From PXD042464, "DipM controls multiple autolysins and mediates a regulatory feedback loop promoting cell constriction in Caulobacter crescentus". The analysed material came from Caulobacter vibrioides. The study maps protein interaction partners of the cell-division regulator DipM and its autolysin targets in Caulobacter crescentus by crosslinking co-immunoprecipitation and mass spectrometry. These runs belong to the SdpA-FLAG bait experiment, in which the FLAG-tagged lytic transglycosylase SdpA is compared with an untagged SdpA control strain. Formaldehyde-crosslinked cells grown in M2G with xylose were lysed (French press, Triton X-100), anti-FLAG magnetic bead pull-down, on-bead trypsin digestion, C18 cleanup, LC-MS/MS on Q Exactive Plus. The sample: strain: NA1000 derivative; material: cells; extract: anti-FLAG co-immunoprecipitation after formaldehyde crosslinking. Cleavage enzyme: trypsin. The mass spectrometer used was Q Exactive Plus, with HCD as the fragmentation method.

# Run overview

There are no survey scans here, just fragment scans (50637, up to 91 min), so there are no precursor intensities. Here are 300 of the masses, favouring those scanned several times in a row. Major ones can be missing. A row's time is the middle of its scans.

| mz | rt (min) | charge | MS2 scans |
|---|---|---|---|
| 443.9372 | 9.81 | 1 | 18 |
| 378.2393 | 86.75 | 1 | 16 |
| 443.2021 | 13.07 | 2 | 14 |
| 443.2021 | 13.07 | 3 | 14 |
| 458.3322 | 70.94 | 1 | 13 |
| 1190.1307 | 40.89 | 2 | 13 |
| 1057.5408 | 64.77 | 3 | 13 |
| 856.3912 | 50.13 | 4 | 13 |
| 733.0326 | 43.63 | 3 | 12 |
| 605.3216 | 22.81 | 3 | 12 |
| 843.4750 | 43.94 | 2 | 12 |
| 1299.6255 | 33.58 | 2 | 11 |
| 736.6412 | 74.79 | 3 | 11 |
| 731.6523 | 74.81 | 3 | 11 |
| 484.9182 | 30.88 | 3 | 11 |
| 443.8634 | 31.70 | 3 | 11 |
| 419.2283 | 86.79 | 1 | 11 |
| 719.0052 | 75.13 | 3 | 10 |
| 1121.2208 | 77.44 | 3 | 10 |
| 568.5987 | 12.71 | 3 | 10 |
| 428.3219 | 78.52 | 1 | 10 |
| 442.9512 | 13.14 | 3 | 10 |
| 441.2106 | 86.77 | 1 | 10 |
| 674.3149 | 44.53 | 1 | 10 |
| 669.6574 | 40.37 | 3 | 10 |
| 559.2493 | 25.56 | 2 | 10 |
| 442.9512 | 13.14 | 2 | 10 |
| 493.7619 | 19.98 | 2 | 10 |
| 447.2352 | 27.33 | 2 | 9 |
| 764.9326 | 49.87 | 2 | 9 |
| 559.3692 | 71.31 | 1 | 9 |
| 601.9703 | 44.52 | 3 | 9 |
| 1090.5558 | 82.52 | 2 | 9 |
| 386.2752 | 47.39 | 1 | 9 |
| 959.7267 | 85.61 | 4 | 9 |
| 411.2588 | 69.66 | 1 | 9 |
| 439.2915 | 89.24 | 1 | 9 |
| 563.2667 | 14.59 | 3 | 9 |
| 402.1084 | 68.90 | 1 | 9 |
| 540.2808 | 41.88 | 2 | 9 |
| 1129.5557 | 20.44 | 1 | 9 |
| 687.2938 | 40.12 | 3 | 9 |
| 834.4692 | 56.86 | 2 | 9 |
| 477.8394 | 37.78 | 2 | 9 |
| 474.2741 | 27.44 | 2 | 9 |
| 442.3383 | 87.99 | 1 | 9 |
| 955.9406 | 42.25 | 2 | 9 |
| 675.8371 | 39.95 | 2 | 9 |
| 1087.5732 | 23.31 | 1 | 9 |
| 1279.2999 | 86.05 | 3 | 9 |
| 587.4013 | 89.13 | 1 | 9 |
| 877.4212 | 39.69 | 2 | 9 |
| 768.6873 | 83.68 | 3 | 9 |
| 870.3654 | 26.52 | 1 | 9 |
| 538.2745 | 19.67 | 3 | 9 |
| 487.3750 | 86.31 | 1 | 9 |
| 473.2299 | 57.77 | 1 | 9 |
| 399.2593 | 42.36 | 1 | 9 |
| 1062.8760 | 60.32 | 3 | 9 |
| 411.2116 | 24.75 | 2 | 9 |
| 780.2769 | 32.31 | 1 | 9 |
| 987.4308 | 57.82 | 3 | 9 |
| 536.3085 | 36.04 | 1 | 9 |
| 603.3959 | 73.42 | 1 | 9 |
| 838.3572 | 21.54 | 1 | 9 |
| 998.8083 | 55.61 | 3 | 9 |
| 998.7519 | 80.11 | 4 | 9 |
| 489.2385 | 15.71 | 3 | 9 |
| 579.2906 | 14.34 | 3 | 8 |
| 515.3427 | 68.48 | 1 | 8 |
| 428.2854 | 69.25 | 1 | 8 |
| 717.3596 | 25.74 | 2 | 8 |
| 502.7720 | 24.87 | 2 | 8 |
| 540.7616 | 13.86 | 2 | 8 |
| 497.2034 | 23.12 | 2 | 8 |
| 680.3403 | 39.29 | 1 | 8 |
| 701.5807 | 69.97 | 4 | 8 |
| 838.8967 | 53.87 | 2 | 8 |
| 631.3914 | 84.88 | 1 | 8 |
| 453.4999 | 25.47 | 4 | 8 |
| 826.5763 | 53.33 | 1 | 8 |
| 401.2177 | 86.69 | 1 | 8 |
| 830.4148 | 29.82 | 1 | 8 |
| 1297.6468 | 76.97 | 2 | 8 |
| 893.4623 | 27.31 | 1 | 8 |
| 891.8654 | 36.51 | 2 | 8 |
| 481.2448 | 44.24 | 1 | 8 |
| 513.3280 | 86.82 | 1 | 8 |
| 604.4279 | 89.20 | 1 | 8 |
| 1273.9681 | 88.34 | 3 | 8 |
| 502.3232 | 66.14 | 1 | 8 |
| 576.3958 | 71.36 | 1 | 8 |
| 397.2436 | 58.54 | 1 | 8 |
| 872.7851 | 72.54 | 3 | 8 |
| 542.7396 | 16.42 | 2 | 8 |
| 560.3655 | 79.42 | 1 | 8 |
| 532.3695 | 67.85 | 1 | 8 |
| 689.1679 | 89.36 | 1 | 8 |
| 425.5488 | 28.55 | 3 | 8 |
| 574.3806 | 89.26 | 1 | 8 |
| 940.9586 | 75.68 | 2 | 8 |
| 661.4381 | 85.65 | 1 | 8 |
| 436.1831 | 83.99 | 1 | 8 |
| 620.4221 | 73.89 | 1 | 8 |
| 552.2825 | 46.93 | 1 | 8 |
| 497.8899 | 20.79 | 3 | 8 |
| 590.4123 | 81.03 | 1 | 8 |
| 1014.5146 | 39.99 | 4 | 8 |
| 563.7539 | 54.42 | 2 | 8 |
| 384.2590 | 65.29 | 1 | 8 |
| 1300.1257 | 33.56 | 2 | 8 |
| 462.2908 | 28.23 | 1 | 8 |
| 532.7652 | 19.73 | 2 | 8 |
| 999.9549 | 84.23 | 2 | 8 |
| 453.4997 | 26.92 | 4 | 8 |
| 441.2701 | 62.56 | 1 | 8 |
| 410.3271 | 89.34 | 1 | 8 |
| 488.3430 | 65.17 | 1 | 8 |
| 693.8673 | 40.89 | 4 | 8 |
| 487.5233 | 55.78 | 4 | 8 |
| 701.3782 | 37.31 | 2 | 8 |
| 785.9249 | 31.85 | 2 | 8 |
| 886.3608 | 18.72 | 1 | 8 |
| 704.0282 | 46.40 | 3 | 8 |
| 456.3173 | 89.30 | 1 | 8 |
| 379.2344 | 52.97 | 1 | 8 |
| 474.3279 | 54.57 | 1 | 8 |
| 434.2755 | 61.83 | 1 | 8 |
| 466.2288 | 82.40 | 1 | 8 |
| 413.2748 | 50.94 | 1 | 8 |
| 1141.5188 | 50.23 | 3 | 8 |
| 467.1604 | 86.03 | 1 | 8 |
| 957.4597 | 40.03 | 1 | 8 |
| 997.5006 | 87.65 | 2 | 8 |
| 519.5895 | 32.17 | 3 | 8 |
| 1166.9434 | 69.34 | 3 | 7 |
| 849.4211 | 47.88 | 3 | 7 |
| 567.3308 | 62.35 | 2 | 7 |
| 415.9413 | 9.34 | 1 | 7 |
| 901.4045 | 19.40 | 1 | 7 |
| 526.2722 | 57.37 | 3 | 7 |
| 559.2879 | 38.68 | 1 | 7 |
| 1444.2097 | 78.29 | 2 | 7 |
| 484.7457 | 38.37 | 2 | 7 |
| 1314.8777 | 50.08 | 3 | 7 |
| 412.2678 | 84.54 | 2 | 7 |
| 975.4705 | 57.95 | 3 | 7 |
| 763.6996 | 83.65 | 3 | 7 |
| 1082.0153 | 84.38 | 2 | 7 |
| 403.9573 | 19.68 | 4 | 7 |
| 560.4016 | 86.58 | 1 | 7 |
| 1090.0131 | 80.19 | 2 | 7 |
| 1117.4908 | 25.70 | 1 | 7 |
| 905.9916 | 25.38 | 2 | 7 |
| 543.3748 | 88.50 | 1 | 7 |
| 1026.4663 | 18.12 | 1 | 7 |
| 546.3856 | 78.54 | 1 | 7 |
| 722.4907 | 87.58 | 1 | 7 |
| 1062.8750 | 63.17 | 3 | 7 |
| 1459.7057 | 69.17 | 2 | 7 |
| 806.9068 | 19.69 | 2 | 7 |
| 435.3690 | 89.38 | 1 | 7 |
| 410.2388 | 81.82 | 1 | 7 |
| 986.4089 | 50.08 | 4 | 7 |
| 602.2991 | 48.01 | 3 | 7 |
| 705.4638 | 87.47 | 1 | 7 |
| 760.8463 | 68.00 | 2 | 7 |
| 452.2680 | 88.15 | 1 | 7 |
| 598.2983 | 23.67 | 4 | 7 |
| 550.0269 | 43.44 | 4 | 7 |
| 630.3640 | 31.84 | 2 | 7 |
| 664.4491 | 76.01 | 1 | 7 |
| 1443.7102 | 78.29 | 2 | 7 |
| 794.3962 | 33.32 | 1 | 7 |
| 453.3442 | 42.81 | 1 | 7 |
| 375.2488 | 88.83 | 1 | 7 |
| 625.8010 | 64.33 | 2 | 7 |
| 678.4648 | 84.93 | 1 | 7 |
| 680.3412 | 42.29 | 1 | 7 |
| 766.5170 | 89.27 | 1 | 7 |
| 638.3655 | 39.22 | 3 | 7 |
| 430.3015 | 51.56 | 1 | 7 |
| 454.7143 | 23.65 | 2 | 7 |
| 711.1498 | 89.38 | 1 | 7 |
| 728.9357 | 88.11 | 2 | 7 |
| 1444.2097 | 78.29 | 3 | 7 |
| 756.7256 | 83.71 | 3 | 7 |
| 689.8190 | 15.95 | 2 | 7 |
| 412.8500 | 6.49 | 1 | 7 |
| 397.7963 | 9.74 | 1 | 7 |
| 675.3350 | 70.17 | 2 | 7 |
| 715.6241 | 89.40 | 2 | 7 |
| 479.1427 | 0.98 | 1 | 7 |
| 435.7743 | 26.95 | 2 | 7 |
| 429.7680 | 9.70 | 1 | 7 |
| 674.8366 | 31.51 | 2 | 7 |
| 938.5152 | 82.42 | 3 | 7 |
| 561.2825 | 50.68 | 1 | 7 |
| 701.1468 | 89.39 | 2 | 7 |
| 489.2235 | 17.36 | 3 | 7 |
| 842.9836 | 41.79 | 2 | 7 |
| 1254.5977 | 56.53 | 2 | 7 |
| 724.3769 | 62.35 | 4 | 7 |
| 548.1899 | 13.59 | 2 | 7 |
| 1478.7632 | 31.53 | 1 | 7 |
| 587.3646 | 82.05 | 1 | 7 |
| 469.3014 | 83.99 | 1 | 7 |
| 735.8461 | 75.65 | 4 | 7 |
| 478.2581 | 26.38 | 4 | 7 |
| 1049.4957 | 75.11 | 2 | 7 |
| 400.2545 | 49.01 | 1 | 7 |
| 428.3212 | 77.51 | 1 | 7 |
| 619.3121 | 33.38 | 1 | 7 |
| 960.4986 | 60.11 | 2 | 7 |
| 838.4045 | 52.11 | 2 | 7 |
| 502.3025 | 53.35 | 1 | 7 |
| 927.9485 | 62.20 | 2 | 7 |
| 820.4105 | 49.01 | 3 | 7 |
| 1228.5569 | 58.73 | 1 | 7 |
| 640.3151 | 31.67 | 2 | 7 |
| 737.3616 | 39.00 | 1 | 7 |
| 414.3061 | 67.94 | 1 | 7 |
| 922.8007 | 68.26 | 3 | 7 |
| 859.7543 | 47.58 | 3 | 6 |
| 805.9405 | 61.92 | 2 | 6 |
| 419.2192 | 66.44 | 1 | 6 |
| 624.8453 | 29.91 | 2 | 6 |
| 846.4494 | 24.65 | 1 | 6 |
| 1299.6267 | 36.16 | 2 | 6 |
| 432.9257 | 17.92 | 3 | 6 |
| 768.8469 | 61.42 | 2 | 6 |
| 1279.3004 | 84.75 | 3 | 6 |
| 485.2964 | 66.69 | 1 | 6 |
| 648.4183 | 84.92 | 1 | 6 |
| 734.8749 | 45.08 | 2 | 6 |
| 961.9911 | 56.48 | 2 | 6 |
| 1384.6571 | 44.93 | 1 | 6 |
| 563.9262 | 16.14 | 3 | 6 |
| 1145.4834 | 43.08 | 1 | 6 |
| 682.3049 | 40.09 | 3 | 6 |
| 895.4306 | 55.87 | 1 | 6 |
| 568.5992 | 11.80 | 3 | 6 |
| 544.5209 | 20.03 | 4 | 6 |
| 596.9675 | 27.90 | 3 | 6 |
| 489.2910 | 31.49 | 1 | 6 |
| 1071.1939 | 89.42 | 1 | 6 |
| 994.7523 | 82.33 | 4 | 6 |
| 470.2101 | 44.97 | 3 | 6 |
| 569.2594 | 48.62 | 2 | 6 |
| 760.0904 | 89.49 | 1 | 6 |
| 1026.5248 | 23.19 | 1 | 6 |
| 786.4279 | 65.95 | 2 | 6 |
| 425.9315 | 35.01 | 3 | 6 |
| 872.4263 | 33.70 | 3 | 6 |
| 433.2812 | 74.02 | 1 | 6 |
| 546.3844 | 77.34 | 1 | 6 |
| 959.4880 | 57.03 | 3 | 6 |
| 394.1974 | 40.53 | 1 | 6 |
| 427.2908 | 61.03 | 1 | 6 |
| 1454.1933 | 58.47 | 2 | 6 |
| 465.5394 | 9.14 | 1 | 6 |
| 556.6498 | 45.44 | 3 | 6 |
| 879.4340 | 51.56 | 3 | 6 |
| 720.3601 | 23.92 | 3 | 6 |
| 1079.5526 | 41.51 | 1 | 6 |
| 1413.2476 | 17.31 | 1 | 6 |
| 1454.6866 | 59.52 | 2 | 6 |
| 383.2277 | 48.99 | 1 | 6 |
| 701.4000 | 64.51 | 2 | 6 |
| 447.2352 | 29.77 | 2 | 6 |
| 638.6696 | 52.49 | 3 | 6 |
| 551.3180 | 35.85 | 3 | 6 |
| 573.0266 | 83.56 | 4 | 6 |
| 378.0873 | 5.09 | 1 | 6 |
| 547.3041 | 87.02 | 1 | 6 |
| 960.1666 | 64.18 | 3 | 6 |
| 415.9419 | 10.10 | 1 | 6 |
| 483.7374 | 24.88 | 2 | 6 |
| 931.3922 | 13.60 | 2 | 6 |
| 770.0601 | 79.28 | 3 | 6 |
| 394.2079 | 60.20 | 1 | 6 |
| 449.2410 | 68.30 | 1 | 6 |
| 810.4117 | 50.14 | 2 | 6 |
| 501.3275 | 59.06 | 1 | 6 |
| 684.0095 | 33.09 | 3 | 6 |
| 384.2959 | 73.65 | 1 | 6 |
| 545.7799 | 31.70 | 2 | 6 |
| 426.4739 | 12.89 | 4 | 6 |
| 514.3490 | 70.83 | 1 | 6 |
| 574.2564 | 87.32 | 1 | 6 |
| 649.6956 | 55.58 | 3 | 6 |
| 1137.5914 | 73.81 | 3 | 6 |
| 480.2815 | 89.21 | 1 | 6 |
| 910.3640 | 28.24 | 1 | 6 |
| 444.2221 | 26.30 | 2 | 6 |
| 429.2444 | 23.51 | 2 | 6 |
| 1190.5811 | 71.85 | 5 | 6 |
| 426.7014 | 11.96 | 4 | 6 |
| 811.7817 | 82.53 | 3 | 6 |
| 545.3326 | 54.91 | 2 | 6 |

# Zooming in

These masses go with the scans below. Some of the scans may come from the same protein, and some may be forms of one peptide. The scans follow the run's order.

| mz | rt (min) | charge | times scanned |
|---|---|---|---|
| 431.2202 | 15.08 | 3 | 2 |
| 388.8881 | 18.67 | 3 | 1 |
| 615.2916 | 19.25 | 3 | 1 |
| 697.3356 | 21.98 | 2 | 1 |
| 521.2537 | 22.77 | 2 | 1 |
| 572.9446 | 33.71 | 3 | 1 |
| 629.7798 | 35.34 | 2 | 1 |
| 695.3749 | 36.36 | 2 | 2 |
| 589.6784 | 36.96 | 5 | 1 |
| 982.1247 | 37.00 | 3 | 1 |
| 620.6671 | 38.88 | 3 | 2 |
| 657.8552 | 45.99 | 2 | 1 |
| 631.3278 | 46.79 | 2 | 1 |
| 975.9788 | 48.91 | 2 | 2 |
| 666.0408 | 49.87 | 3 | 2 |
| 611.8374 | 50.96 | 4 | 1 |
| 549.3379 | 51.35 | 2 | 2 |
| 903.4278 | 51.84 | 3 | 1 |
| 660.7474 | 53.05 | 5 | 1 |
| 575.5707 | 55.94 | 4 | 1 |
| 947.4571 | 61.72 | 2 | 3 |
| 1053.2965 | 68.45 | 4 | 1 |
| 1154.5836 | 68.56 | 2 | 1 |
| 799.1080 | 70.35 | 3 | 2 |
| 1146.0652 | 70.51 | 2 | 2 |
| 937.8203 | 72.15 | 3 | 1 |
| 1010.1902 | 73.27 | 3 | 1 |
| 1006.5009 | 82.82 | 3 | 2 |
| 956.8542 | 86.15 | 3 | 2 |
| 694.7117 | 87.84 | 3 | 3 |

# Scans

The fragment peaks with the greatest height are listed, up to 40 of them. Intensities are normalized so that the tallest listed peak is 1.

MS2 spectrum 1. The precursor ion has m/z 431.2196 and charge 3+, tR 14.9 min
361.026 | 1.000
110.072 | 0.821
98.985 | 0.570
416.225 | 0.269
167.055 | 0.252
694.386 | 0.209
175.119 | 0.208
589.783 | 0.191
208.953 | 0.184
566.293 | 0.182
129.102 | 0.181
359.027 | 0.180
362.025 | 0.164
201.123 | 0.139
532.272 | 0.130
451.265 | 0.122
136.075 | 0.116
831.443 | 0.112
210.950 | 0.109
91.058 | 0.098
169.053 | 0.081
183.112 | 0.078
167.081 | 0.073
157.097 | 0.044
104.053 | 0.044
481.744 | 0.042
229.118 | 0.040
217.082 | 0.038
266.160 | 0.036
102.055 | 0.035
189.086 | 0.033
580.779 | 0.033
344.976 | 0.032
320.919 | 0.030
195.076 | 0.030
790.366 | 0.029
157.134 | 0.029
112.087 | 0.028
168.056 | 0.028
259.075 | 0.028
Annotation:
110.072: immonium H
416.225: y6 2+
694.386: y5
175.119: y1
589.783: y9 2+
566.293: y4
201.123: a2
532.272: y8 2+
451.265: y3
136.075: immonium Y
831.443: y6
104.053: immonium M
481.744: y7 2+
229.118: b2
217.082: int. DT
266.160: int. HK
189.086: int. DT-CO
580.779: y9-H2O 2+
112.087: immonium R-NH3
Top hit: LDTMHKDLYR
Probability correct: 99%
Other possibilities: none
Protein: Glyceraldehyde 3-phosphate dehydrogenase (CCNA_03358, A0A0H3CEP3)

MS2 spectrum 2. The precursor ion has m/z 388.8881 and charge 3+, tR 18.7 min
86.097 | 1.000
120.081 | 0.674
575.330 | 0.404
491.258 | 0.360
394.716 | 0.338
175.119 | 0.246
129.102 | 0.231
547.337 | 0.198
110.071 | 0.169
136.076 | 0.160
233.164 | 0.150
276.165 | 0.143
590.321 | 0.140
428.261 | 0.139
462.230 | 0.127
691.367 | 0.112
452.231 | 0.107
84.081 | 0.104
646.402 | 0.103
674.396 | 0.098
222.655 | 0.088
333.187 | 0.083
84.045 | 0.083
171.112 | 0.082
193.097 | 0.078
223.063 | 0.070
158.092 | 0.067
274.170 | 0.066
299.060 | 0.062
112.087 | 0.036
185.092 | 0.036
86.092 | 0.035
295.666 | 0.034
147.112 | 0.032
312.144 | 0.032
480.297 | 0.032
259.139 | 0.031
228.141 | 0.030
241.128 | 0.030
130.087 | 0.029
Annotation:
120.081: immonium F
575.330: b5
491.258: y5
175.119: y1
547.337: a5
276.165: y2
590.321: y6
428.261: b4
646.402: a6
674.396: b6
333.187: y3
171.112: int. VA
158.092: y1-NH3
112.087: immonium R-NH3
295.666: y6 2+
259.139: y2-NH3
241.128: b2-NH3
Top hit: TRVAFVTGGTR
Probability correct: 99%
Other possibilities: none
Protein: Acetoacetyl-CoA reductase (CCNA_00545, A0A0H3C629)

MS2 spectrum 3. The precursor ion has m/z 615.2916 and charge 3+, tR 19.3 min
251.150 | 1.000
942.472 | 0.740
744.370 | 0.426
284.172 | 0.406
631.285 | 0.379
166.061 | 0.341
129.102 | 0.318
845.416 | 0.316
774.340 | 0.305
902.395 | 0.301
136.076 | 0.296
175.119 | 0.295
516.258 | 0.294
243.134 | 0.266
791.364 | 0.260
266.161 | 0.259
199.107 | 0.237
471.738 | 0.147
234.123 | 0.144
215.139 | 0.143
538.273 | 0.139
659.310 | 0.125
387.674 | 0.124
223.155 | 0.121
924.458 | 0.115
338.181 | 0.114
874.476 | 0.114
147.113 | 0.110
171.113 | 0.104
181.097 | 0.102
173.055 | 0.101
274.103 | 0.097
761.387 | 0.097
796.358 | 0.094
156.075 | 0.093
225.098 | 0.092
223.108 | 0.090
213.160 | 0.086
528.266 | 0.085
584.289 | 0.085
Annotation:
251.150: b2
942.472: y8
744.370: y6
284.172: y2
631.285: y5
129.102: y1-H2O
845.416: y7
774.340: b7
902.395: b8
136.076: immonium Y
516.258: y4
266.161: y2-H2O
199.107: int. PT
471.738: y8 2+
215.139: int. TL
659.310: b6
387.674: b7 2+
223.155: a2
924.458: y8-H2O
338.181: b3
147.113: y1
171.113: int. PT-CO
181.097: int. PT-H2O
173.055: int. GD
274.103: int. TGD
225.098: int. HS
528.266: int. PTLDT
Top hit: IHSYTGDQPTLDTMHK
Probability correct: 99%
Other possibilities: none
Protein: Glyceraldehyde 3-phosphate dehydrogenase (CCNA_03358, A0A0H3CEP3)

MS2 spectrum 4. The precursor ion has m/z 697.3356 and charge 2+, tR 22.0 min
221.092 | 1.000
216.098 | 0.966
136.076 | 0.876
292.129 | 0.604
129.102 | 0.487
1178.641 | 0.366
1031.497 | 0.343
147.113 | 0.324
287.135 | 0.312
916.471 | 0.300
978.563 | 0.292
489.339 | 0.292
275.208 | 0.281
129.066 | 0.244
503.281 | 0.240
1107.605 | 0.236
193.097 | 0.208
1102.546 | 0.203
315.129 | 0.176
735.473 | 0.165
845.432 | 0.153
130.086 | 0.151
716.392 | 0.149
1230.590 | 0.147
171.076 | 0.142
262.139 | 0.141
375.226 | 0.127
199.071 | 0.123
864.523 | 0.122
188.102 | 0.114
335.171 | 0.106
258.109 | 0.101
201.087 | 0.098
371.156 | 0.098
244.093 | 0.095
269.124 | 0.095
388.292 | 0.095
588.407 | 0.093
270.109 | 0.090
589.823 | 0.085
Annotation:
221.092: b2
136.076: immonium Y
292.129: b3
129.102: y1-H2O
1031.497: y9
147.113: y1
916.471: y8
129.066: int. GA
503.281: y4
193.097: a2
315.129: int. AEN
845.432: y7
130.086: y1-NH3
716.392: y6
1230.590: y12
262.139: y2
375.226: y3
258.109: int. AAD
201.087: int. AE
244.093: int. EN
Top hit: YGAADAENVQLDK
Probability correct: 99%
Other possibilities: none
Protein: Transcription-repair-coupling factor (mfd, A0A0H3C9F5)
Further peaks fit a co-eluting peptide: TNAENEFVTIKK [z=2] - b2 216.098, y2 275.208, b3 287.135, y3 388.292, y4 489.339, y5 588.407, y6 735.473, y8 978.563, y9 1107.605, y10 1178.641

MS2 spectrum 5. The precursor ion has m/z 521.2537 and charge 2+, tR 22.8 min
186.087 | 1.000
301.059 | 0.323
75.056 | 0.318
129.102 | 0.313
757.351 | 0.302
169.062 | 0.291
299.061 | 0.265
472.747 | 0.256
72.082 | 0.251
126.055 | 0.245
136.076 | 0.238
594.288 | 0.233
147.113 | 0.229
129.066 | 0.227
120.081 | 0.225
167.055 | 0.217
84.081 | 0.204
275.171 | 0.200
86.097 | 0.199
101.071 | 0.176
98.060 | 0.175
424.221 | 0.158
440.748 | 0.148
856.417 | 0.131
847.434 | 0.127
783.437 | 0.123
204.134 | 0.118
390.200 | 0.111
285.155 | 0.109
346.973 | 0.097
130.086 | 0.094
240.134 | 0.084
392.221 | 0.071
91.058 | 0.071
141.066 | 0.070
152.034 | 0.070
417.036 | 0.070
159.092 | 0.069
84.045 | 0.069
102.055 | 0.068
Annotation:
186.087: b2
129.102: y1-H2O
757.351: y7
169.062: b2-NH3
72.082: immonium V
136.076: immonium Y
594.288: y6
147.113: y1
129.066: int. AG
120.081: immonium F
84.081: immonium K-NH3
275.171: y3
101.071: immonium Q
856.417: y8
204.134: y2
390.200: y4
285.155: b3
130.086: y1-NH3
84.045: immonium Q-NH3
Top hit: GQVYGFDAGK
Probability correct: 99%
Other possibilities: none
Protein: Uncharacterized protein (CCNA_03102, A0A0H3CCD8)

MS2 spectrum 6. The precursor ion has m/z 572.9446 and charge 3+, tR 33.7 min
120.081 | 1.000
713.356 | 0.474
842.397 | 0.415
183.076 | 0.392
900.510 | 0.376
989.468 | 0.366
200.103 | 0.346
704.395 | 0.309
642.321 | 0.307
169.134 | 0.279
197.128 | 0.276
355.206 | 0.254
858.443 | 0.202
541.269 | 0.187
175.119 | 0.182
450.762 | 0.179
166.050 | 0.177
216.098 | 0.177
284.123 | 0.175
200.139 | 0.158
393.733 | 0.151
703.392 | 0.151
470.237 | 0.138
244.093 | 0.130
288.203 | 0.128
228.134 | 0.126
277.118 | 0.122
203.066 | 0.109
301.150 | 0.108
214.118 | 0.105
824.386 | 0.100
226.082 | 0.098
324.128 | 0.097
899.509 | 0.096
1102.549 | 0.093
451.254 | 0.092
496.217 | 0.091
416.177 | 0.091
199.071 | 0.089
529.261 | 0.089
Annotation:
120.081: immonium F
713.356: y7
842.397: y8
183.076: b2-NH3
989.468: y9
200.103: b2
642.321: y6
355.206: y3
541.269: y5
216.098: int. QD-CO
200.139: y2-H2O
470.237: y4
244.093: int. QD
228.134: int. NL
277.118: int. FE
203.066: int. DS
301.150: int. SVN
214.118: int. VN
824.386: y8-H2O
324.128: int. ADH
1102.549: y10
416.177: int. DSVN
Top hit: AQDSVNLFEATADHAK
Probability correct: 99%
Other possibilities: none
Protein: Transcription-repair-coupling factor (mfd, A0A0H3C9F5)

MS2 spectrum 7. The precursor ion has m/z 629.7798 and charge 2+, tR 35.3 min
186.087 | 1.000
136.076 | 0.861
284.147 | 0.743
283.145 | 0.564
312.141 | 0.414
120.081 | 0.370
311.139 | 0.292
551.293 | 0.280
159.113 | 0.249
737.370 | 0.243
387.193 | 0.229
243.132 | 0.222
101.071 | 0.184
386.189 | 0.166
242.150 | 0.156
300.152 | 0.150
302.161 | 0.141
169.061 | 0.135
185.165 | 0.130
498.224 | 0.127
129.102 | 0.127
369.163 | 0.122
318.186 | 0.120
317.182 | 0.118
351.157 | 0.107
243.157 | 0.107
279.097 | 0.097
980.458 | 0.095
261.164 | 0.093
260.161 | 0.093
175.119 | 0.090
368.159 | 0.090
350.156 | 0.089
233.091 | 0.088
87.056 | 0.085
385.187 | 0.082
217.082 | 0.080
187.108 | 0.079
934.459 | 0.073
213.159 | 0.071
Annotation:
136.076: immonium Y
120.081: immonium F
551.293: y5
737.370: y6
279.097: b2
980.458: y8
175.119: y1
87.056: immonium N
Top hit: YDNEWGFATR
Probability correct: 70%
Other possibilities: none
Protein: Glyceraldehyde 3-phosphate dehydrogenase (CCNA_03358, A0A0H3CEP3), if the peptide is right

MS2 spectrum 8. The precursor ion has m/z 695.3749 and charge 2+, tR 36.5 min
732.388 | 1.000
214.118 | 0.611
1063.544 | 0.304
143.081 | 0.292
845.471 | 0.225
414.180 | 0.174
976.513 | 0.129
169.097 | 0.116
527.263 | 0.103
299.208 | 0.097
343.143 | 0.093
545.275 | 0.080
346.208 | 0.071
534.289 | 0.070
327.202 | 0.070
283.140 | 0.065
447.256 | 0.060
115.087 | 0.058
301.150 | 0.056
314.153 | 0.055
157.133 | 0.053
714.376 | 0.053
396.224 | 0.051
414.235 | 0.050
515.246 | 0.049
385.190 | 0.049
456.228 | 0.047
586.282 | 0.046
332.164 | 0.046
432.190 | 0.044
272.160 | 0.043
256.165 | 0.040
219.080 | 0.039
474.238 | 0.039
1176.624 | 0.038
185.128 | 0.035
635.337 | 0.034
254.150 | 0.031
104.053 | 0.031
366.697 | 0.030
Annotation:
732.388: y8
214.118: b3
1063.544: y11
143.081: b2
845.471: y9
976.513: y10
527.263: b6-H2O
299.208: a4
545.275: b6
346.208: y4
534.289: y6
327.202: b4
447.256: y5
115.087: a2
301.150: int. TGAA
314.153: int. LSM-H2O
157.133: int. AL-CO
714.376: y8-H2O
396.224: b5-H2O
414.235: b5
515.246: int. PTSTGA
332.164: int. LSM
272.160: y3-NH3
256.165: int. AAL
219.080: int. SM
1176.624: y12
185.128: int. AL
635.337: y7
104.053: immonium M
366.697: y8 2+
Top hit: AAALSMIPTSTGAAK
Probability correct: 99%
Other possibilities: none
Protein: Glyceraldehyde 3-phosphate dehydrogenase (CCNA_03358, A0A0H3CEP3)

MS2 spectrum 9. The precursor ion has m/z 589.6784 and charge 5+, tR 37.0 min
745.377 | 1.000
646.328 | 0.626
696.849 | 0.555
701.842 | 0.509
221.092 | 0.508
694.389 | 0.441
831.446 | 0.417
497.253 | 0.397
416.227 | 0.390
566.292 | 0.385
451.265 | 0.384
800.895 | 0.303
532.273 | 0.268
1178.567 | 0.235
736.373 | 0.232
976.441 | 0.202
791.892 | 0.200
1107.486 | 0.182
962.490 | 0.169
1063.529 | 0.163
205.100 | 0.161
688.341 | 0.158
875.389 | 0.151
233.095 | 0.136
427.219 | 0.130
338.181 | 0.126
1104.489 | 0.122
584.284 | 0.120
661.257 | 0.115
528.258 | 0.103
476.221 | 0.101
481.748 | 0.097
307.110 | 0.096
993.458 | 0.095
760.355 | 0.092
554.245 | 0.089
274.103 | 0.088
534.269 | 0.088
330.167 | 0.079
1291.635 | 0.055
Relative to scan 1, the neutral mass is about 1652.72 Da heavier. Recurring here: that scan's y3, y4, y5, y6, y6 2+, y7 2+ and y8 2+.
Annotation:
745.377: y12 2+
646.328: y10 2+
696.849: y11 2+
221.092: b2
694.389: y5
831.446: y6
497.253: y12 3+
416.227: y6 2+
566.292: y4
451.265: y3
800.895: y13-NH3 2+
532.273: y8 2+
1178.567: y9
736.373: y12-H2O 2+
962.490: y7
1063.529: y8
205.100: int. MT-CO
688.341: y11-NH3 2+
875.389: b16-NH3 2+
233.095: int. MT
427.219: int. PTLD
338.181: y2
481.748: y7 2+
274.103: int. TGD
330.167: int. TLD
1291.635: y10
Top hit: GYMTTIHSYTGDQPTLDTMHKDLYR
Probability correct: 99%
Other possibilities: none
Protein: Glyceraldehyde 3-phosphate dehydrogenase (CCNA_03358, A0A0H3CEP3)

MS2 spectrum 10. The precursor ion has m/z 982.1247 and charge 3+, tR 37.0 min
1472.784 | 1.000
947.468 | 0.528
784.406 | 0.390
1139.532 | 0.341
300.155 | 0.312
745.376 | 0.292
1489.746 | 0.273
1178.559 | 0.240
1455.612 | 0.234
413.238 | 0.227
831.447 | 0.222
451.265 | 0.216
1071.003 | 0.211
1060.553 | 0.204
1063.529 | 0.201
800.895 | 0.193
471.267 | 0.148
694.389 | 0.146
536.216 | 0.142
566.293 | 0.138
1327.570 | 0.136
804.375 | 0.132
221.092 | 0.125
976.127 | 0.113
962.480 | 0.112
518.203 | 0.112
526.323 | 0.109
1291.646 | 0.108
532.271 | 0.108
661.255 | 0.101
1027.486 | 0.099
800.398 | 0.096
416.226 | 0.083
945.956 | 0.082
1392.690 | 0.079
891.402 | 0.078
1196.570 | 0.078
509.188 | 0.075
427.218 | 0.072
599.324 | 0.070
The same neutral mass as scan 9, in a different charge state and at about the same time. Shared peaks include that scan's y6, y6 2+, y7, y8, y8 2+, y9, y10 and y12 2+.
Annotation:
1139.532: y19 2+
745.376: y12 2+
1489.746: y12
1178.559: y9
1455.612: b13
831.447: y6
451.265: y3
1071.003: y18 2+
1063.529: y8
800.895: y13-NH3 2+
694.389: y5
536.216: b5-H2O
566.293: y4
1327.570: b12
804.375: b7
221.092: b2
976.127: prec-H2O 3+
962.480: y7
1291.646: y10
532.271: y8 2+
1027.486: y17 2+
800.398: y13-H2O 2+
416.226: y6 2+
945.956: y16 2+
1392.690: y11
891.402: b8
427.218: int. PTLD
Top hit: GYMTTIHSYTGDQPTLDTMHKDLYR
Probability correct: 99%
Other possibilities: none
Protein: Glyceraldehyde 3-phosphate dehydrogenase (CCNA_03358, A0A0H3CEP3)

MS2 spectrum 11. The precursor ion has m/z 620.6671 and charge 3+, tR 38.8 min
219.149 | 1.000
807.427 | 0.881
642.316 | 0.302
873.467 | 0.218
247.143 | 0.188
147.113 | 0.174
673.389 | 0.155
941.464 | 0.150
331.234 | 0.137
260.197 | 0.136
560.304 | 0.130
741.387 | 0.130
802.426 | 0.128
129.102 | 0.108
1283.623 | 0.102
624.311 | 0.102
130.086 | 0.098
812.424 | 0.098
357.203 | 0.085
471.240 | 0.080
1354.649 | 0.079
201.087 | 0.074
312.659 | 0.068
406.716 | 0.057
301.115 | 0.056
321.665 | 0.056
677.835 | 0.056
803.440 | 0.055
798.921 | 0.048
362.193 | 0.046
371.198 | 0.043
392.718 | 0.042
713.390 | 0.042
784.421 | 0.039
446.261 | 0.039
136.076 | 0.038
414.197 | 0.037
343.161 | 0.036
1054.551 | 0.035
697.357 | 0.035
Annotation:
219.149: a2
807.427: y15 2+
642.316: int. PGRETT
873.467: y8
247.143: b2
147.113: y1
673.389: y6
331.234: y3
260.197: y2
560.304: y5
802.426: y7
129.102: y1-H2O
130.086: y1-NH3
201.087: int. AE
301.115: int. NDA
798.921: y15-NH3 2+
784.421: y7-H2O
446.261: y4
414.197: int. LNDA
343.161: int. LND
Top hit: FVPGRETTVAELNDALK
Probability correct: 99%
Other possibilities: none
Protein: Glyceraldehyde 3-phosphate dehydrogenase (CCNA_03358, A0A0H3CEP3)

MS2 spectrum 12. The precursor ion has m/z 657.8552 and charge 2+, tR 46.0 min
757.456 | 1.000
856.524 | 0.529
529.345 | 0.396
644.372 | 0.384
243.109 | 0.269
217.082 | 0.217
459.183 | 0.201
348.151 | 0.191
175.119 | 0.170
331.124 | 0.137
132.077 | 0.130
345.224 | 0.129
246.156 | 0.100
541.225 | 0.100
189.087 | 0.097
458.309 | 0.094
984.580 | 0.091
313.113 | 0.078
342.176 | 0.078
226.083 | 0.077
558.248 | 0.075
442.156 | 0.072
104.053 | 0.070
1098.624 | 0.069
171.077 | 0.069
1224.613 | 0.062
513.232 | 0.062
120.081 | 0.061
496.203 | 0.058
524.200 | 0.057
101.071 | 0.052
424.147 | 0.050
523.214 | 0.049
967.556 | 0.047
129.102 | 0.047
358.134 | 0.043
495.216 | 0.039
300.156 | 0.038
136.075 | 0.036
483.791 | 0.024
Annotation:
757.456: y7
856.524: y8
529.345: y5
644.372: y6
243.109: int. NQ
217.082: b2
459.183: b4
175.119: y1
331.124: b3
345.224: y3
246.156: y2
541.225: b5-NH3
189.087: a2
458.309: y4
984.580: y9
313.113: b3-H2O
342.176: int. NQV
558.248: b5
442.156: b4-NH3
1098.624: y10
101.071: immonium Q
967.556: y9-NH3
358.134: int. DNQ
300.156: int. LDA
483.791: y9-H2O 2+
Top hit: TDNQVLDALVAR
Probability correct: 99%
Other possibilities: none
Protein: Uncharacterized protein (CCNA_03102, A0A0H3CCD8)

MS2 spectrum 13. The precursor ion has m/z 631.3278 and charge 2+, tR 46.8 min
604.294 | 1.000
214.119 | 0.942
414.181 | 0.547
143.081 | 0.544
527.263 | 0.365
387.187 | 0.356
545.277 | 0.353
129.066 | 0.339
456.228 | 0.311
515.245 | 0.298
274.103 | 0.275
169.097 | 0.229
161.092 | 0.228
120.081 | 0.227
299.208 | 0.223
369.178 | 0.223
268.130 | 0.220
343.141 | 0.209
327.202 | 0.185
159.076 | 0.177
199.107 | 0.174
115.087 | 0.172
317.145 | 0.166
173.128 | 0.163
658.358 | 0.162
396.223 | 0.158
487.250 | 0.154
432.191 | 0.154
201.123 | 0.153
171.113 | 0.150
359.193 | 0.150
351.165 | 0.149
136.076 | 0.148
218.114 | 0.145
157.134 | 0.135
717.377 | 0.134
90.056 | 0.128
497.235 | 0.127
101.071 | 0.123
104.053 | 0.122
Compared with scan 8, the neutral mass is about 128.09 Da lighter. The peaks in common include that scan's b2, b3, b4 and b6. Shifted by that mass: scan 8's y4 to 218.114 (y3 here), y8 to 604.294 (y7 here), y9 to 717.377 (y8 here).
Annotation:
604.294: y7
214.119: b3
143.081: b2
527.263: b6-H2O
387.187: int. PTST
545.277: b6
129.066: int. GA
515.245: int. PTSTGA
161.092: y2
299.208: a4
327.202: b4
159.076: int. TG
199.107: int. PT
115.087: a2
317.145: int. STGA
173.128: int. LS-CO
658.358: b7
396.223: b5-H2O
201.123: int. LS
171.113: int. PT-CO
218.114: y3
717.377: y8
90.056: y1
101.071: int. GA-CO
104.053: immonium M
Top hit: AAALSMIPTSTGAA
Probability correct: 99%
Other possibilities: none
Protein: Glyceraldehyde 3-phosphate dehydrogenase (CCNA_03358, A0A0H3CEP3)

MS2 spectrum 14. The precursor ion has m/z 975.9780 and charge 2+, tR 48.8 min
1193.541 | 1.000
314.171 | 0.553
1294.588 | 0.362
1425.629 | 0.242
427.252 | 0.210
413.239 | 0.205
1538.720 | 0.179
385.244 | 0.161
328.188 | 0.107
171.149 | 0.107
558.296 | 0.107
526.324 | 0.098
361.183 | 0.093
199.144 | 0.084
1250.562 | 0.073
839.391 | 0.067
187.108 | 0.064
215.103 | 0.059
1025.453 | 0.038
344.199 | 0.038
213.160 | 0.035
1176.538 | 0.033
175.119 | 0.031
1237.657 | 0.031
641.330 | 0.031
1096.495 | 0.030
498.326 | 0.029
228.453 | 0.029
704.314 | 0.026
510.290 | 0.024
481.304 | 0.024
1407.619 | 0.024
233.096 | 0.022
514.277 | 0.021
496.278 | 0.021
Annotation:
1193.541: y11
314.171: b3
1294.588: y12
1425.629: y13
427.252: int. VDVL
413.239: b4
1538.720: y14
385.244: a4
328.188: int. DVL
171.149: a2
526.324: b5
361.183: y3
199.144: b2
839.391: y7
187.108: int. VD-CO
215.103: int. VD
1025.453: y9
344.199: int. VLM
213.160: int. VL
175.119: y1
1096.495: y10
498.326: a5
704.314: y13-H2O 2+
1407.619: y13-H2O
233.096: int. MT
Top hit: VVDVLMTPAGETTFEGER
Probability correct: 99%
Other possibilities: none
Protein: hydroxymethylpyrimidine kinase (CCNA_03331, A0A0H3CC24)

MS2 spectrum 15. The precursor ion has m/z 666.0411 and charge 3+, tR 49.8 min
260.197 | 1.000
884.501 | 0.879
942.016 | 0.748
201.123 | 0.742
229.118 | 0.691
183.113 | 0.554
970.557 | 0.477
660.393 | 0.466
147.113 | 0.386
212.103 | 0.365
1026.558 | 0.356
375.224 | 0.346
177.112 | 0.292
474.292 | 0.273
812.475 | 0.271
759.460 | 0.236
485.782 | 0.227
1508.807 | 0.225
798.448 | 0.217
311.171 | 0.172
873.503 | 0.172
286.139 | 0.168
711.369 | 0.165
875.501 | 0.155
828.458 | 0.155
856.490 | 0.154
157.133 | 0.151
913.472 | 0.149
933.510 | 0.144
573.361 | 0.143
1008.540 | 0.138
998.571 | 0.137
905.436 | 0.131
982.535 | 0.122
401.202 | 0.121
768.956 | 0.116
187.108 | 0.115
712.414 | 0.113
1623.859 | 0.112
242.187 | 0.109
Annotation:
260.197: y2
884.501: y17 2+
942.016: y18 2+
201.123: a2
229.118: b2
970.557: y9
660.393: y6
147.113: y1
212.103: int. PN
1026.558: b10
375.224: y3
474.292: y4
812.475: y15 2+
759.460: y7
485.782: y9 2+
311.171: int. PNV
873.503: y8
286.139: b3
875.501: y17-H2O 2+
828.458: b8
933.510: y18-NH3 2+
573.361: y5
1008.540: b10-H2O
401.202: int. SVVD
768.956: y14 2+
187.108: int. VS
712.414: y13 2+
242.187: y2-H2O
Top hit: LDGSSIRVPTPNVSVVDLK
Probability correct: 99%
Other possibilities: none
Protein: Glyceraldehyde 3-phosphate dehydrogenase (CCNA_03358, A0A0H3CEP3)

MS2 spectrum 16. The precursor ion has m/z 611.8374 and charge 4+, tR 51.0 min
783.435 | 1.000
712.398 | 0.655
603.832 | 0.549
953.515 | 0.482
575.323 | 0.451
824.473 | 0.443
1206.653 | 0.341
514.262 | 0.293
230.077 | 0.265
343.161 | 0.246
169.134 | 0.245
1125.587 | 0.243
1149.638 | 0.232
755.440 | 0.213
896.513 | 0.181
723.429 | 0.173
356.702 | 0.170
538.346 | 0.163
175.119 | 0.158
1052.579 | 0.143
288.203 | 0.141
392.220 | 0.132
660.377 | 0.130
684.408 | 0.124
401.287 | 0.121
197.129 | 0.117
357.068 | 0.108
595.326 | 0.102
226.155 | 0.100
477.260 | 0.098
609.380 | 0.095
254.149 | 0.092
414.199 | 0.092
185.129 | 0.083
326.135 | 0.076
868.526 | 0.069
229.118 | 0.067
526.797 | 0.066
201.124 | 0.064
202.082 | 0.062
Annotation:
783.435: b7
712.398: b6
603.832: y11 2+
953.515: y8
575.323: y10 2+
824.473: y7
1206.653: y11
514.262: b4
230.077: int. ND
343.161: int. IND
169.134: int. PV-CO
1125.587: b10
1149.638: y10
755.440: a7
896.513: b8
723.429: y6
356.702: b6 2+
538.346: y4
175.119: y1
1052.579: y9
288.203: y2
392.220: b7 2+
660.377: y12 2+
684.408: a6
401.287: y3
197.129: int. PV
477.260: y8 2+
609.380: y5
254.149: int. GPV
414.199: int. AIND
185.129: int. AI
868.526: a8
229.118: int. DI
526.797: y9 2+
201.124: int. DI-CO
202.082: int. ND-CO
Top hit: RDIEVVAINDLGPVETNAHLLR
Probability correct: 99%
Other possibilities: none
Protein: Glyceraldehyde 3-phosphate dehydrogenase (CCNA_03358, A0A0H3CEP3)

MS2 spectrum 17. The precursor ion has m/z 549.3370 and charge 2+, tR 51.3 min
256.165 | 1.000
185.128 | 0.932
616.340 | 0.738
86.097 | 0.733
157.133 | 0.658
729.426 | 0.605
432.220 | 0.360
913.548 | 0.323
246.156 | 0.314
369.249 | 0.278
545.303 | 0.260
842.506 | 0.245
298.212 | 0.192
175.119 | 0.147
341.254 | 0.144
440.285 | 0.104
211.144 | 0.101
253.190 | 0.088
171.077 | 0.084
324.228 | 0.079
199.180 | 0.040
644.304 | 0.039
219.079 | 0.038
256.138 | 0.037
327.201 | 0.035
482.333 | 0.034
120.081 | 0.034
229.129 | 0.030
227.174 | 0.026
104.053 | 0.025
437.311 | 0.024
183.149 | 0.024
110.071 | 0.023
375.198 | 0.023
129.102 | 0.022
Annotation:
256.165: b3
185.128: b2
616.340: y6
86.097: immonium L/I
157.133: a2
729.426: y7
432.220: y4
913.548: y9
246.156: y2
369.249: b4
545.303: y5
842.506: y8
298.212: int. LAL
175.119: y1
341.254: a4
199.180: int. LI-CO
482.333: b5
229.129: y2-NH3
227.174: int. LI
375.198: y3
Top hit: ALALIALGEAR
Probability correct: 99%
Other possibilities: none
Protein: Uncharacterized protein (CCNA_03102, A0A0H3CCD8)

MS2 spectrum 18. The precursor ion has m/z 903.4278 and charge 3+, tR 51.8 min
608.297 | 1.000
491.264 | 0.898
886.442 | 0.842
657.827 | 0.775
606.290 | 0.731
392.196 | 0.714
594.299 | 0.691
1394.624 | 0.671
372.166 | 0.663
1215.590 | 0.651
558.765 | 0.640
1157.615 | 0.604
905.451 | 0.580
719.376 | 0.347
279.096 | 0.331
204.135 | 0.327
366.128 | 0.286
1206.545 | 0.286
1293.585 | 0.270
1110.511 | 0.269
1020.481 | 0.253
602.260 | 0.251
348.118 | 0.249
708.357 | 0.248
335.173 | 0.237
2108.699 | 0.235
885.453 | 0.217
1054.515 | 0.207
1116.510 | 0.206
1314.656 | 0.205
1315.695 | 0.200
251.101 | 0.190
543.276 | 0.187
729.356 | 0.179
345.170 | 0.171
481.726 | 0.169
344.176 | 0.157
Annotation:
608.297: b11 2+
491.264: y5
657.827: b12 2+
606.290: y6
392.196: y4
1394.624: y13
1215.590: b11
558.765: b10 2+
905.451: y8
719.376: y7
279.096: b2
204.135: y2
366.128: b3
1206.545: y11
1293.585: y12
1020.481: y9
602.260: b5
348.118: b3-H2O
708.357: b13 2+
335.173: y3
1116.510: b10
1314.656: b12
251.101: a2
481.726: b8 2+
Top hit: YDSVHGRFPGVVTSGEDWIDVGMGK
Probability correct: 99%
Other possibilities: none
Protein: Glyceraldehyde 3-phosphate dehydrogenase (CCNA_03358, A0A0H3CEP3)

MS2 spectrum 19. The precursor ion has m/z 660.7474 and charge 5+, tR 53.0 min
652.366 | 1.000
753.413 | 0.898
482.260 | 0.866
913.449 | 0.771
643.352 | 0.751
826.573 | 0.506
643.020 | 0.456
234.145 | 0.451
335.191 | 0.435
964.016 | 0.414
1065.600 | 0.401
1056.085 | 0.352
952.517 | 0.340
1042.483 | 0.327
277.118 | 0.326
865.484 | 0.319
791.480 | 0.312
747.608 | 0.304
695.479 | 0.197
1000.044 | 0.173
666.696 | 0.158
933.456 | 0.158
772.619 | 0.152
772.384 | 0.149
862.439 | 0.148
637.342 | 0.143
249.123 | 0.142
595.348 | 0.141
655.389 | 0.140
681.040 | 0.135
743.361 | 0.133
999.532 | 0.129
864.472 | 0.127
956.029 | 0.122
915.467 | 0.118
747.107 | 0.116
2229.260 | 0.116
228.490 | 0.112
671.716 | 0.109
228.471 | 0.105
Annotation:
652.366: y6
753.413: y7
482.260: y4
913.449: y8
643.352: b18 3+ isotope
643.020: b18 3+
234.145: y2
335.191: y3
964.016: b18 2+
1065.600: b10
1056.085: b20 2+
952.517: b9
1042.483: y9
277.118: int. FE
249.123: int. FT
595.348: y5
655.389: b6
Top hit: VTAIRNPAELPHKDLGVDIAFEC[+57.0215]TGIFTSK
Probability correct: 90%
Other possibilities: none
Protein: Glyceraldehyde 3-phosphate dehydrogenase (CCNA_03358, A0A0H3CEP3)

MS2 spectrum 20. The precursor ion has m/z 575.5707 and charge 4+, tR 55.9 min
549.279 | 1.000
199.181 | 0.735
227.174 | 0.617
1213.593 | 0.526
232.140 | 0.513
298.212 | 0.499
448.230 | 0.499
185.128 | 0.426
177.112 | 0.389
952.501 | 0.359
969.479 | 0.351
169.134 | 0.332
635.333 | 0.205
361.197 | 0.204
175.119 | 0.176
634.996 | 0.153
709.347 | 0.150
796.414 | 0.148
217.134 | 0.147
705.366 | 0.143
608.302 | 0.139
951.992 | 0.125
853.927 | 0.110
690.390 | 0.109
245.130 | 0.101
Annotation:
549.279: y4
199.181: a2
227.174: b2
1213.593: y10
298.212: b3
448.230: y3
185.128: int. LA
969.479: y8
635.333: y16 3+ isotope
361.197: y2
175.119: y1
634.996: y16 3+
796.414: y13 2+
217.134: int. PF-CO
705.366: y6
951.992: y16 2+
853.927: y14 2+
690.390: int. PVDKLH
245.130: int. PF
Top hit: ILAVPVDKLHPFYTGVTSWR
Probability correct: 99%
Other possibilities: none
Protein: Inorganic pyrophosphatase (ppa, Q9AC20)

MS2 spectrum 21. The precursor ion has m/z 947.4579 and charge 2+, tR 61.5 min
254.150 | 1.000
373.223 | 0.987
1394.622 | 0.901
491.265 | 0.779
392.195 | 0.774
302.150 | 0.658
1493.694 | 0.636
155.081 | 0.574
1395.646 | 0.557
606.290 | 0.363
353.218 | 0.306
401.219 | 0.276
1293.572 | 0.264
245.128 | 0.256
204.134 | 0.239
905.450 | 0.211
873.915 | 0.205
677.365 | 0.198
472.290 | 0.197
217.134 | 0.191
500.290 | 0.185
Compared with scan 18, this peptide measures about 814.36 Da lighter. Shared peaks include that scan's y2, y4, y5, y6, y8, y12 and y13. Moved by the same mass: scan 18's b10 to 302.150 (b3 here), b12 to 500.290 (b5 here).
Annotation:
254.150: int. PGV
373.223: a4
1394.622: y13
491.265: y5
392.195: y4
302.150: b3
1493.694: y14
155.081: int. PG
606.290: y6
353.218: int. PGVV
401.219: b4
1293.572: y12
245.128: b2
204.134: y2
905.450: y8
873.915: y17 2+
472.290: a5
217.134: a2
500.290: b5
Top hit: FPGVVTSGEDWIDVGMGK
Probability correct: 99%
Other possibilities: none
Protein: Glyceraldehyde 3-phosphate dehydrogenase (CCNA_03358, A0A0H3CEP3)

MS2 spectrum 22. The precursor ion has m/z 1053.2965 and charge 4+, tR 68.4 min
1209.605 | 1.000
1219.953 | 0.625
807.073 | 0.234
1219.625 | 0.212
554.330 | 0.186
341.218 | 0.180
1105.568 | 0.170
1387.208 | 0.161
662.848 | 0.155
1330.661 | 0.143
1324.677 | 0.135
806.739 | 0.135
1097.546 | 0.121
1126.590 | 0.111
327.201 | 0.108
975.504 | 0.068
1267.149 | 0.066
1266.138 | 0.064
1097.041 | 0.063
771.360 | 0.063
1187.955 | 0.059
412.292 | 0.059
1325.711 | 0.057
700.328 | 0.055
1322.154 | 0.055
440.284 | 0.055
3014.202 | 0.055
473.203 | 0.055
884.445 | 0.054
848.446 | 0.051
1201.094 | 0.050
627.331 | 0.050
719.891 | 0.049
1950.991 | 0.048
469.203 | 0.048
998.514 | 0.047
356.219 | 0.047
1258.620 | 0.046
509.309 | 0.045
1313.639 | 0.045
Annotation:
1209.605: y22 2+
1219.953: y33 3+ isotope
807.073: y22 3+ isotope
1219.625: y33 3+
554.330: b6
341.218: b4
1105.568: y10
1387.208: y25 2+
1330.661: y24 2+
1324.677: b13
806.739: y22 3+
1097.546: y20 2+ isotope
327.201: int. AVGV
975.504: y17 2+
1266.138: y23 2+
1097.041: y20 2+
412.292: a5
700.328: int. PPYDLN
1322.154: y24-NH3 2+
440.284: b5
473.203: int. PPYD
1201.094: y22-NH3 2+
469.203: int. PQGGE
356.219: int. IIE
Top hit: IAVGVNPPYDLNAIIEIPQGGEPVKYEIDKESGALMVDR
Probability correct: 90%
Other possibilities: none
Protein: Inorganic pyrophosphatase (ppa, Q9AC20)

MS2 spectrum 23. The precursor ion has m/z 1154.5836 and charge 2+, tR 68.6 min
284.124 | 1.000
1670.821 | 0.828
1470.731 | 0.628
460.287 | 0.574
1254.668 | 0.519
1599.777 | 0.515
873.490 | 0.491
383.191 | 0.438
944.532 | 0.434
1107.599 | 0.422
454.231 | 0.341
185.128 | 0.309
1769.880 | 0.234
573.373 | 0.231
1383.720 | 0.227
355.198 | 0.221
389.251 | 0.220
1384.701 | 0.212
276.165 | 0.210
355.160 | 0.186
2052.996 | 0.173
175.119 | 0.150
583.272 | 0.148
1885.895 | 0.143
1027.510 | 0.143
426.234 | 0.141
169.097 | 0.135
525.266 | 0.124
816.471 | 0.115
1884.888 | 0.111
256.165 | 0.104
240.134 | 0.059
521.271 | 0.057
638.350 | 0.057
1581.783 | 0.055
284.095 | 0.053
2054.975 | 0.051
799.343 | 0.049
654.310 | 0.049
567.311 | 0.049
Annotation: no assignments
Top hit: unidentified

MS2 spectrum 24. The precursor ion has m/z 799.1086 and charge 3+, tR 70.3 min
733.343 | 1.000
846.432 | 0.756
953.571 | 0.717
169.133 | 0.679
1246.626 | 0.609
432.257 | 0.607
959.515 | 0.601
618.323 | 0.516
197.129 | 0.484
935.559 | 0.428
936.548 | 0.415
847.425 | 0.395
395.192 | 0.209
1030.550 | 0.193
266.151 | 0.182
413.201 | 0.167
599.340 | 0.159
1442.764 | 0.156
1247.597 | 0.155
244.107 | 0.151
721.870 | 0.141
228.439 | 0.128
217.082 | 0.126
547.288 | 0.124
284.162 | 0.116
Annotation:
733.343: y7
846.432: y8
953.571: b8
169.133: int. PV-CO
1246.626: y12
432.257: y4
959.515: y9
618.323: y6
197.129: int. PV
935.559: b8-H2O
936.548: b8-NH3
1030.550: y10
266.151: int. PVS-H2O
413.201: int. PVSE
1442.764: y14
721.870: y14 2+
217.082: int. SE
547.288: y5
284.162: int. PVS
Top hit: QLKEIDLLPVSEALLDADGISR
Probability correct: 90%
Other possibilities: none
Protein: Transcription-repair-coupling factor (mfd, A0A0H3C9F5)

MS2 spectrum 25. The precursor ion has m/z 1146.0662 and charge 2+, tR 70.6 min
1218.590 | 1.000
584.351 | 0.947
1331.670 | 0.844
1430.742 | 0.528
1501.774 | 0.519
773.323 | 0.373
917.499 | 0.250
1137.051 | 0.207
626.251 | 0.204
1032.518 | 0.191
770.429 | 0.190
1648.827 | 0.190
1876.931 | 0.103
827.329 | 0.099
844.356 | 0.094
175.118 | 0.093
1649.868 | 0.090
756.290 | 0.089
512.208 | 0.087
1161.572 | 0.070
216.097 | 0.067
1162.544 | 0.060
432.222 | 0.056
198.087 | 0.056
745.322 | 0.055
Annotation:
1218.590: y10
584.351: y5
1331.670: y11
1430.742: y12
1501.774: y13
773.323: b7-NH3
917.499: y7
1137.051: prec-H2O 2+
626.251: b6-NH3
1032.518: y8
770.429: y6
1648.827: y14
1876.931: y16
844.356: b8-NH3
175.118: y1
512.208: b5-NH3
1161.572: y9
216.097: int. SQ
432.222: int. NFAV
198.087: int. SQ-H2O
Top hit: QASQNNFAVIGEDFWPQALR
Probability correct: 99%
Other possibilities: none
Protein: Aldo-keto reductase family protein (CCNA_02590, A0A0H3C9H2)

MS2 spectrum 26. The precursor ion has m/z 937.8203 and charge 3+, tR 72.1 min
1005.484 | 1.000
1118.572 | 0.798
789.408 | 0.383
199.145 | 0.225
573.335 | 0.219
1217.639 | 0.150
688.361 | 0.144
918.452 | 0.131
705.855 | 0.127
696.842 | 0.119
Annotation:
1005.484: y9
1118.572: y10
789.408: y7
199.145: b2
573.335: y5
1217.639: y11
688.361: y6
918.452: y8
705.855: b13 2+
696.842: b13-H2O 2+
Top hit: VVLPLDHGFETDSLAVISETDILGDR
Probability correct: 90%
Other possibilities: none
Protein: Transcription-repair-coupling factor (mfd, A0A0H3C9F5)

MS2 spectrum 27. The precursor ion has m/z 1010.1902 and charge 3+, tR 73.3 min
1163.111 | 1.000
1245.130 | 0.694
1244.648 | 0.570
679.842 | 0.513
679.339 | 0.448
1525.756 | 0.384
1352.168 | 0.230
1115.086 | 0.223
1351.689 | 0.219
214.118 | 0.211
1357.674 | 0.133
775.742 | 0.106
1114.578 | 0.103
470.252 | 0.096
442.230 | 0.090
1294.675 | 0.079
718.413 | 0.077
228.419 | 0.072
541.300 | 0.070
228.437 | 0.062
Annotation:
1163.111: y21 2+
1244.648: y22 2+
1115.086: y20 2+ isotope
1351.689: y24 2+
214.118: b3
1114.578: y20 2+
442.230: b5
718.413: y6
541.300: b6
Top hit: GGVIDVYPPAAEEPVRLDLFGDTLESIR
Probability correct: 90%
Other possibilities: none
Protein: Transcription-repair-coupling factor (mfd, A0A0H3C9F5)

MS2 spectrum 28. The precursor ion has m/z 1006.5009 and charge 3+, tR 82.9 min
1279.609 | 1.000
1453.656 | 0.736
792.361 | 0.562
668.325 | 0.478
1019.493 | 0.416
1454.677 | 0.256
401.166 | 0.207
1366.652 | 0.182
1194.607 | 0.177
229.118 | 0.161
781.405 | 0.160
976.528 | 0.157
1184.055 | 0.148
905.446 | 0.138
Annotation:
1279.609: y11
1453.656: y13
792.361: y7
668.325: b7
1019.493: y9
401.166: b4
1366.652: y12
1194.607: b12
229.118: int. DI
781.405: b8
905.446: y8
Top hit: GDIDPGLLANDLVTAVSSPYNLSSGWAER
Probability correct: 90%
Other possibilities: none
Protein: Aldo-keto reductase family protein (CCNA_02590, A0A0H3C9H2)

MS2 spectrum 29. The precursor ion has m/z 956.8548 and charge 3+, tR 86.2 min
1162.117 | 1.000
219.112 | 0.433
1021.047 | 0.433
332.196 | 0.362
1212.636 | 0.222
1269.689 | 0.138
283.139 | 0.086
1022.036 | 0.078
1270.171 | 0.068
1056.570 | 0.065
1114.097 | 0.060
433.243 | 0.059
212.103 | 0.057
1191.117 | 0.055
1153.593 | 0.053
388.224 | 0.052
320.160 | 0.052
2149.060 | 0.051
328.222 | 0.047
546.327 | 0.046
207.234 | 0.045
Annotation:
1162.117: y22 2+
219.112: b2
1021.047: y19 2+
332.196: b3
1212.636: y23 2+
283.139: int. PNA
1056.570: y20 2+
212.103: int. PN
1153.593: y22-NH3 2+
328.222: int. LLT
546.327: b5
Top hit: AFLLTPNAPEAAALTGLVVETTEDLRR
Probability correct: 60%
Other possibilities: none
Protein: hydroxymethylpyrimidine kinase (CCNA_03331, A0A0H3CC24), if the peptide is right

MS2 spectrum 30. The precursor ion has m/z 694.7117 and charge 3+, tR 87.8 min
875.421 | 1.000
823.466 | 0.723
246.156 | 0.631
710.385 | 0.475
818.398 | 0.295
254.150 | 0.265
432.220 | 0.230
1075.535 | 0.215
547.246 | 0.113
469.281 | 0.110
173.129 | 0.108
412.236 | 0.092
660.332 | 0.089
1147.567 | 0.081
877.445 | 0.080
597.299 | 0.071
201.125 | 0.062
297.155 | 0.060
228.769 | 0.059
Annotation:
875.421: y9
823.466: b9
246.156: y2
710.385: b8
818.398: y8
432.220: y4
1075.535: y11
547.246: y5
173.129: int. SL-CO
660.332: y6
597.299: b7
201.125: int. SL
297.155: int. PAQ
Top hit: SPAQAAALLLASLGGTLDADAR
Probability correct: 90%
Other possibilities: none
Protein: Uncharacterized protein (CCNA_03102, A0A0H3CCD8)

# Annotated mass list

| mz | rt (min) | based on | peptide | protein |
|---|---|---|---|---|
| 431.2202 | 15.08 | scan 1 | LDTMHKDLYR | Glyceraldehyde 3-phosphate dehydrogenase (A0A0H3CEP3) |
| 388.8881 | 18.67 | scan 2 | TRVAFVTGGTR | Acetoacetyl-CoA reductase (A0A0H3C629) |
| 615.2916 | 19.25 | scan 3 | IHSYTGDQPTLDTMHK | Glyceraldehyde 3-phosphate dehydrogenase (A0A0H3CEP3) |
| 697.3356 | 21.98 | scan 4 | YGAADAENVQLDK | mfd |
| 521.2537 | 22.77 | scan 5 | GQVYGFDAGK | Uncharacterized protein (A0A0H3CCD8) |
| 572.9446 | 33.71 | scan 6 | AQDSVNLFEATADHAK | mfd |
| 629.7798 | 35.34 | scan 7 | YDNEWGFATR (uncertain) | Glyceraldehyde 3-phosphate dehydrogenase (A0A0H3CEP3), if the peptide is right |
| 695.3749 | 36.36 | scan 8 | AAALSMIPTSTGAAK | Glyceraldehyde 3-phosphate dehydrogenase (A0A0H3CEP3) |
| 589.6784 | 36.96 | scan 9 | GYMTTIHSYTGDQPTLDTMHKDLYR | Glyceraldehyde 3-phosphate dehydrogenase (A0A0H3CEP3) |
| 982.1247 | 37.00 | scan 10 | GYMTTIHSYTGDQPTLDTMHKDLYR | Glyceraldehyde 3-phosphate dehydrogenase (A0A0H3CEP3) |
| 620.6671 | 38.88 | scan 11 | FVPGRETTVAELNDALK | Glyceraldehyde 3-phosphate dehydrogenase (A0A0H3CEP3) |
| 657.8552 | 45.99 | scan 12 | TDNQVLDALVAR | Uncharacterized protein (A0A0H3CCD8) |
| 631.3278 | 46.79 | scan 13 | AAALSMIPTSTGAA | Glyceraldehyde 3-phosphate dehydrogenase (A0A0H3CEP3) |
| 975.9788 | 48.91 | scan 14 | VVDVLMTPAGETTFEGER | hydroxymethylpyrimidine kinase (A0A0H3CC24) |
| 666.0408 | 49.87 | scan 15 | LDGSSIRVPTPNVSVVDLK | Glyceraldehyde 3-phosphate dehydrogenase (A0A0H3CEP3) |
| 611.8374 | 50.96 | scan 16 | RDIEVVAINDLGPVETNAHLLR | Glyceraldehyde 3-phosphate dehydrogenase (A0A0H3CEP3) |
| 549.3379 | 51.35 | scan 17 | ALALIALGEAR | Uncharacterized protein (A0A0H3CCD8) |
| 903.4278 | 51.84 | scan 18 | YDSVHGRFPGVVTSGEDWIDVGMGK | Glyceraldehyde 3-phosphate dehydrogenase (A0A0H3CEP3) |
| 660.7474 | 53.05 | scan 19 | VTAIRNPAELPHKDLGVDIAFEC[+57.0215]TGIFTSK | Glyceraldehyde 3-phosphate dehydrogenase (A0A0H3CEP3) |
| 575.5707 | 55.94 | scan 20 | ILAVPVDKLHPFYTGVTSWR | ppa |
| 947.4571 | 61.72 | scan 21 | FPGVVTSGEDWIDVGMGK | Glyceraldehyde 3-phosphate dehydrogenase (A0A0H3CEP3) |
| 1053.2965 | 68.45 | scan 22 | IAVGVNPPYDLNAIIEIPQGGEPVKYEIDKESGALMVDR | ppa |
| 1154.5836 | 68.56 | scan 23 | unlabelled | - |
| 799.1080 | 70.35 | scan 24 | QLKEIDLLPVSEALLDADGISR | mfd |
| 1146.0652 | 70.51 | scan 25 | QASQNNFAVIGEDFWPQALR | Aldo-keto reductase family protein (A0A0H3C9H2) |
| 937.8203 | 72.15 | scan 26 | VVLPLDHGFETDSLAVISETDILGDR | mfd |
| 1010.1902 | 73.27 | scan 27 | GGVIDVYPPAAEEPVRLDLFGDTLESIR | mfd |
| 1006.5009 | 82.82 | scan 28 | GDIDPGLLANDLVTAVSSPYNLSSGWAER | Aldo-keto reductase family protein (A0A0H3C9H2) |
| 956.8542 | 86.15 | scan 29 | AFLLTPNAPEAAALTGLVVETTEDLRR (uncertain) | hydroxymethylpyrimidine kinase (A0A0H3CC24), if the peptide is right |
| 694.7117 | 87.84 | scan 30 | SPAQAAALLLASLGGTLDADAR | Uncharacterized protein (A0A0H3CCD8) |

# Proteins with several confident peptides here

- Scans 1, 3, 8, 9, 10, 11, 13, 15, 16, 18, 19 and 21: 11 peptides of Glyceraldehyde 3-phosphate dehydrogenase (CCNA_03358, A0A0H3CEP3). These scans cover residues 27-73, 76-105, 174-198, 201-215 and 228-263 of its 335 residues. Scan 7 may belong here too.
- Scans 4, 6, 24, 26 and 27: 5 peptides of Transcription-repair-coupling factor (mfd, A0A0H3C9F5). These scans cover residues 169-196, 208-229, 369-384, 438-463 and 538-550 of its 1155 residues.
- Scans 5, 12, 17 and 30: 4 peptides of Uncharacterized protein (CCNA_03102, A0A0H3CCD8). These scans cover residues 114-124, 369-380 and 388-419 of its 494 residues.
- Scans 20 and 22: 2 peptides of Inorganic pyrophosphatase (ppa, Q9AC20). These scans cover residues 6-44 and 106-125 of its 177 residues.
- Scans 25 and 28: 2 peptides of Aldo-keto reductase family protein (CCNA_02590, A0A0H3C9H2). These scans cover residues 144-172 and 177-196 of its 296 residues.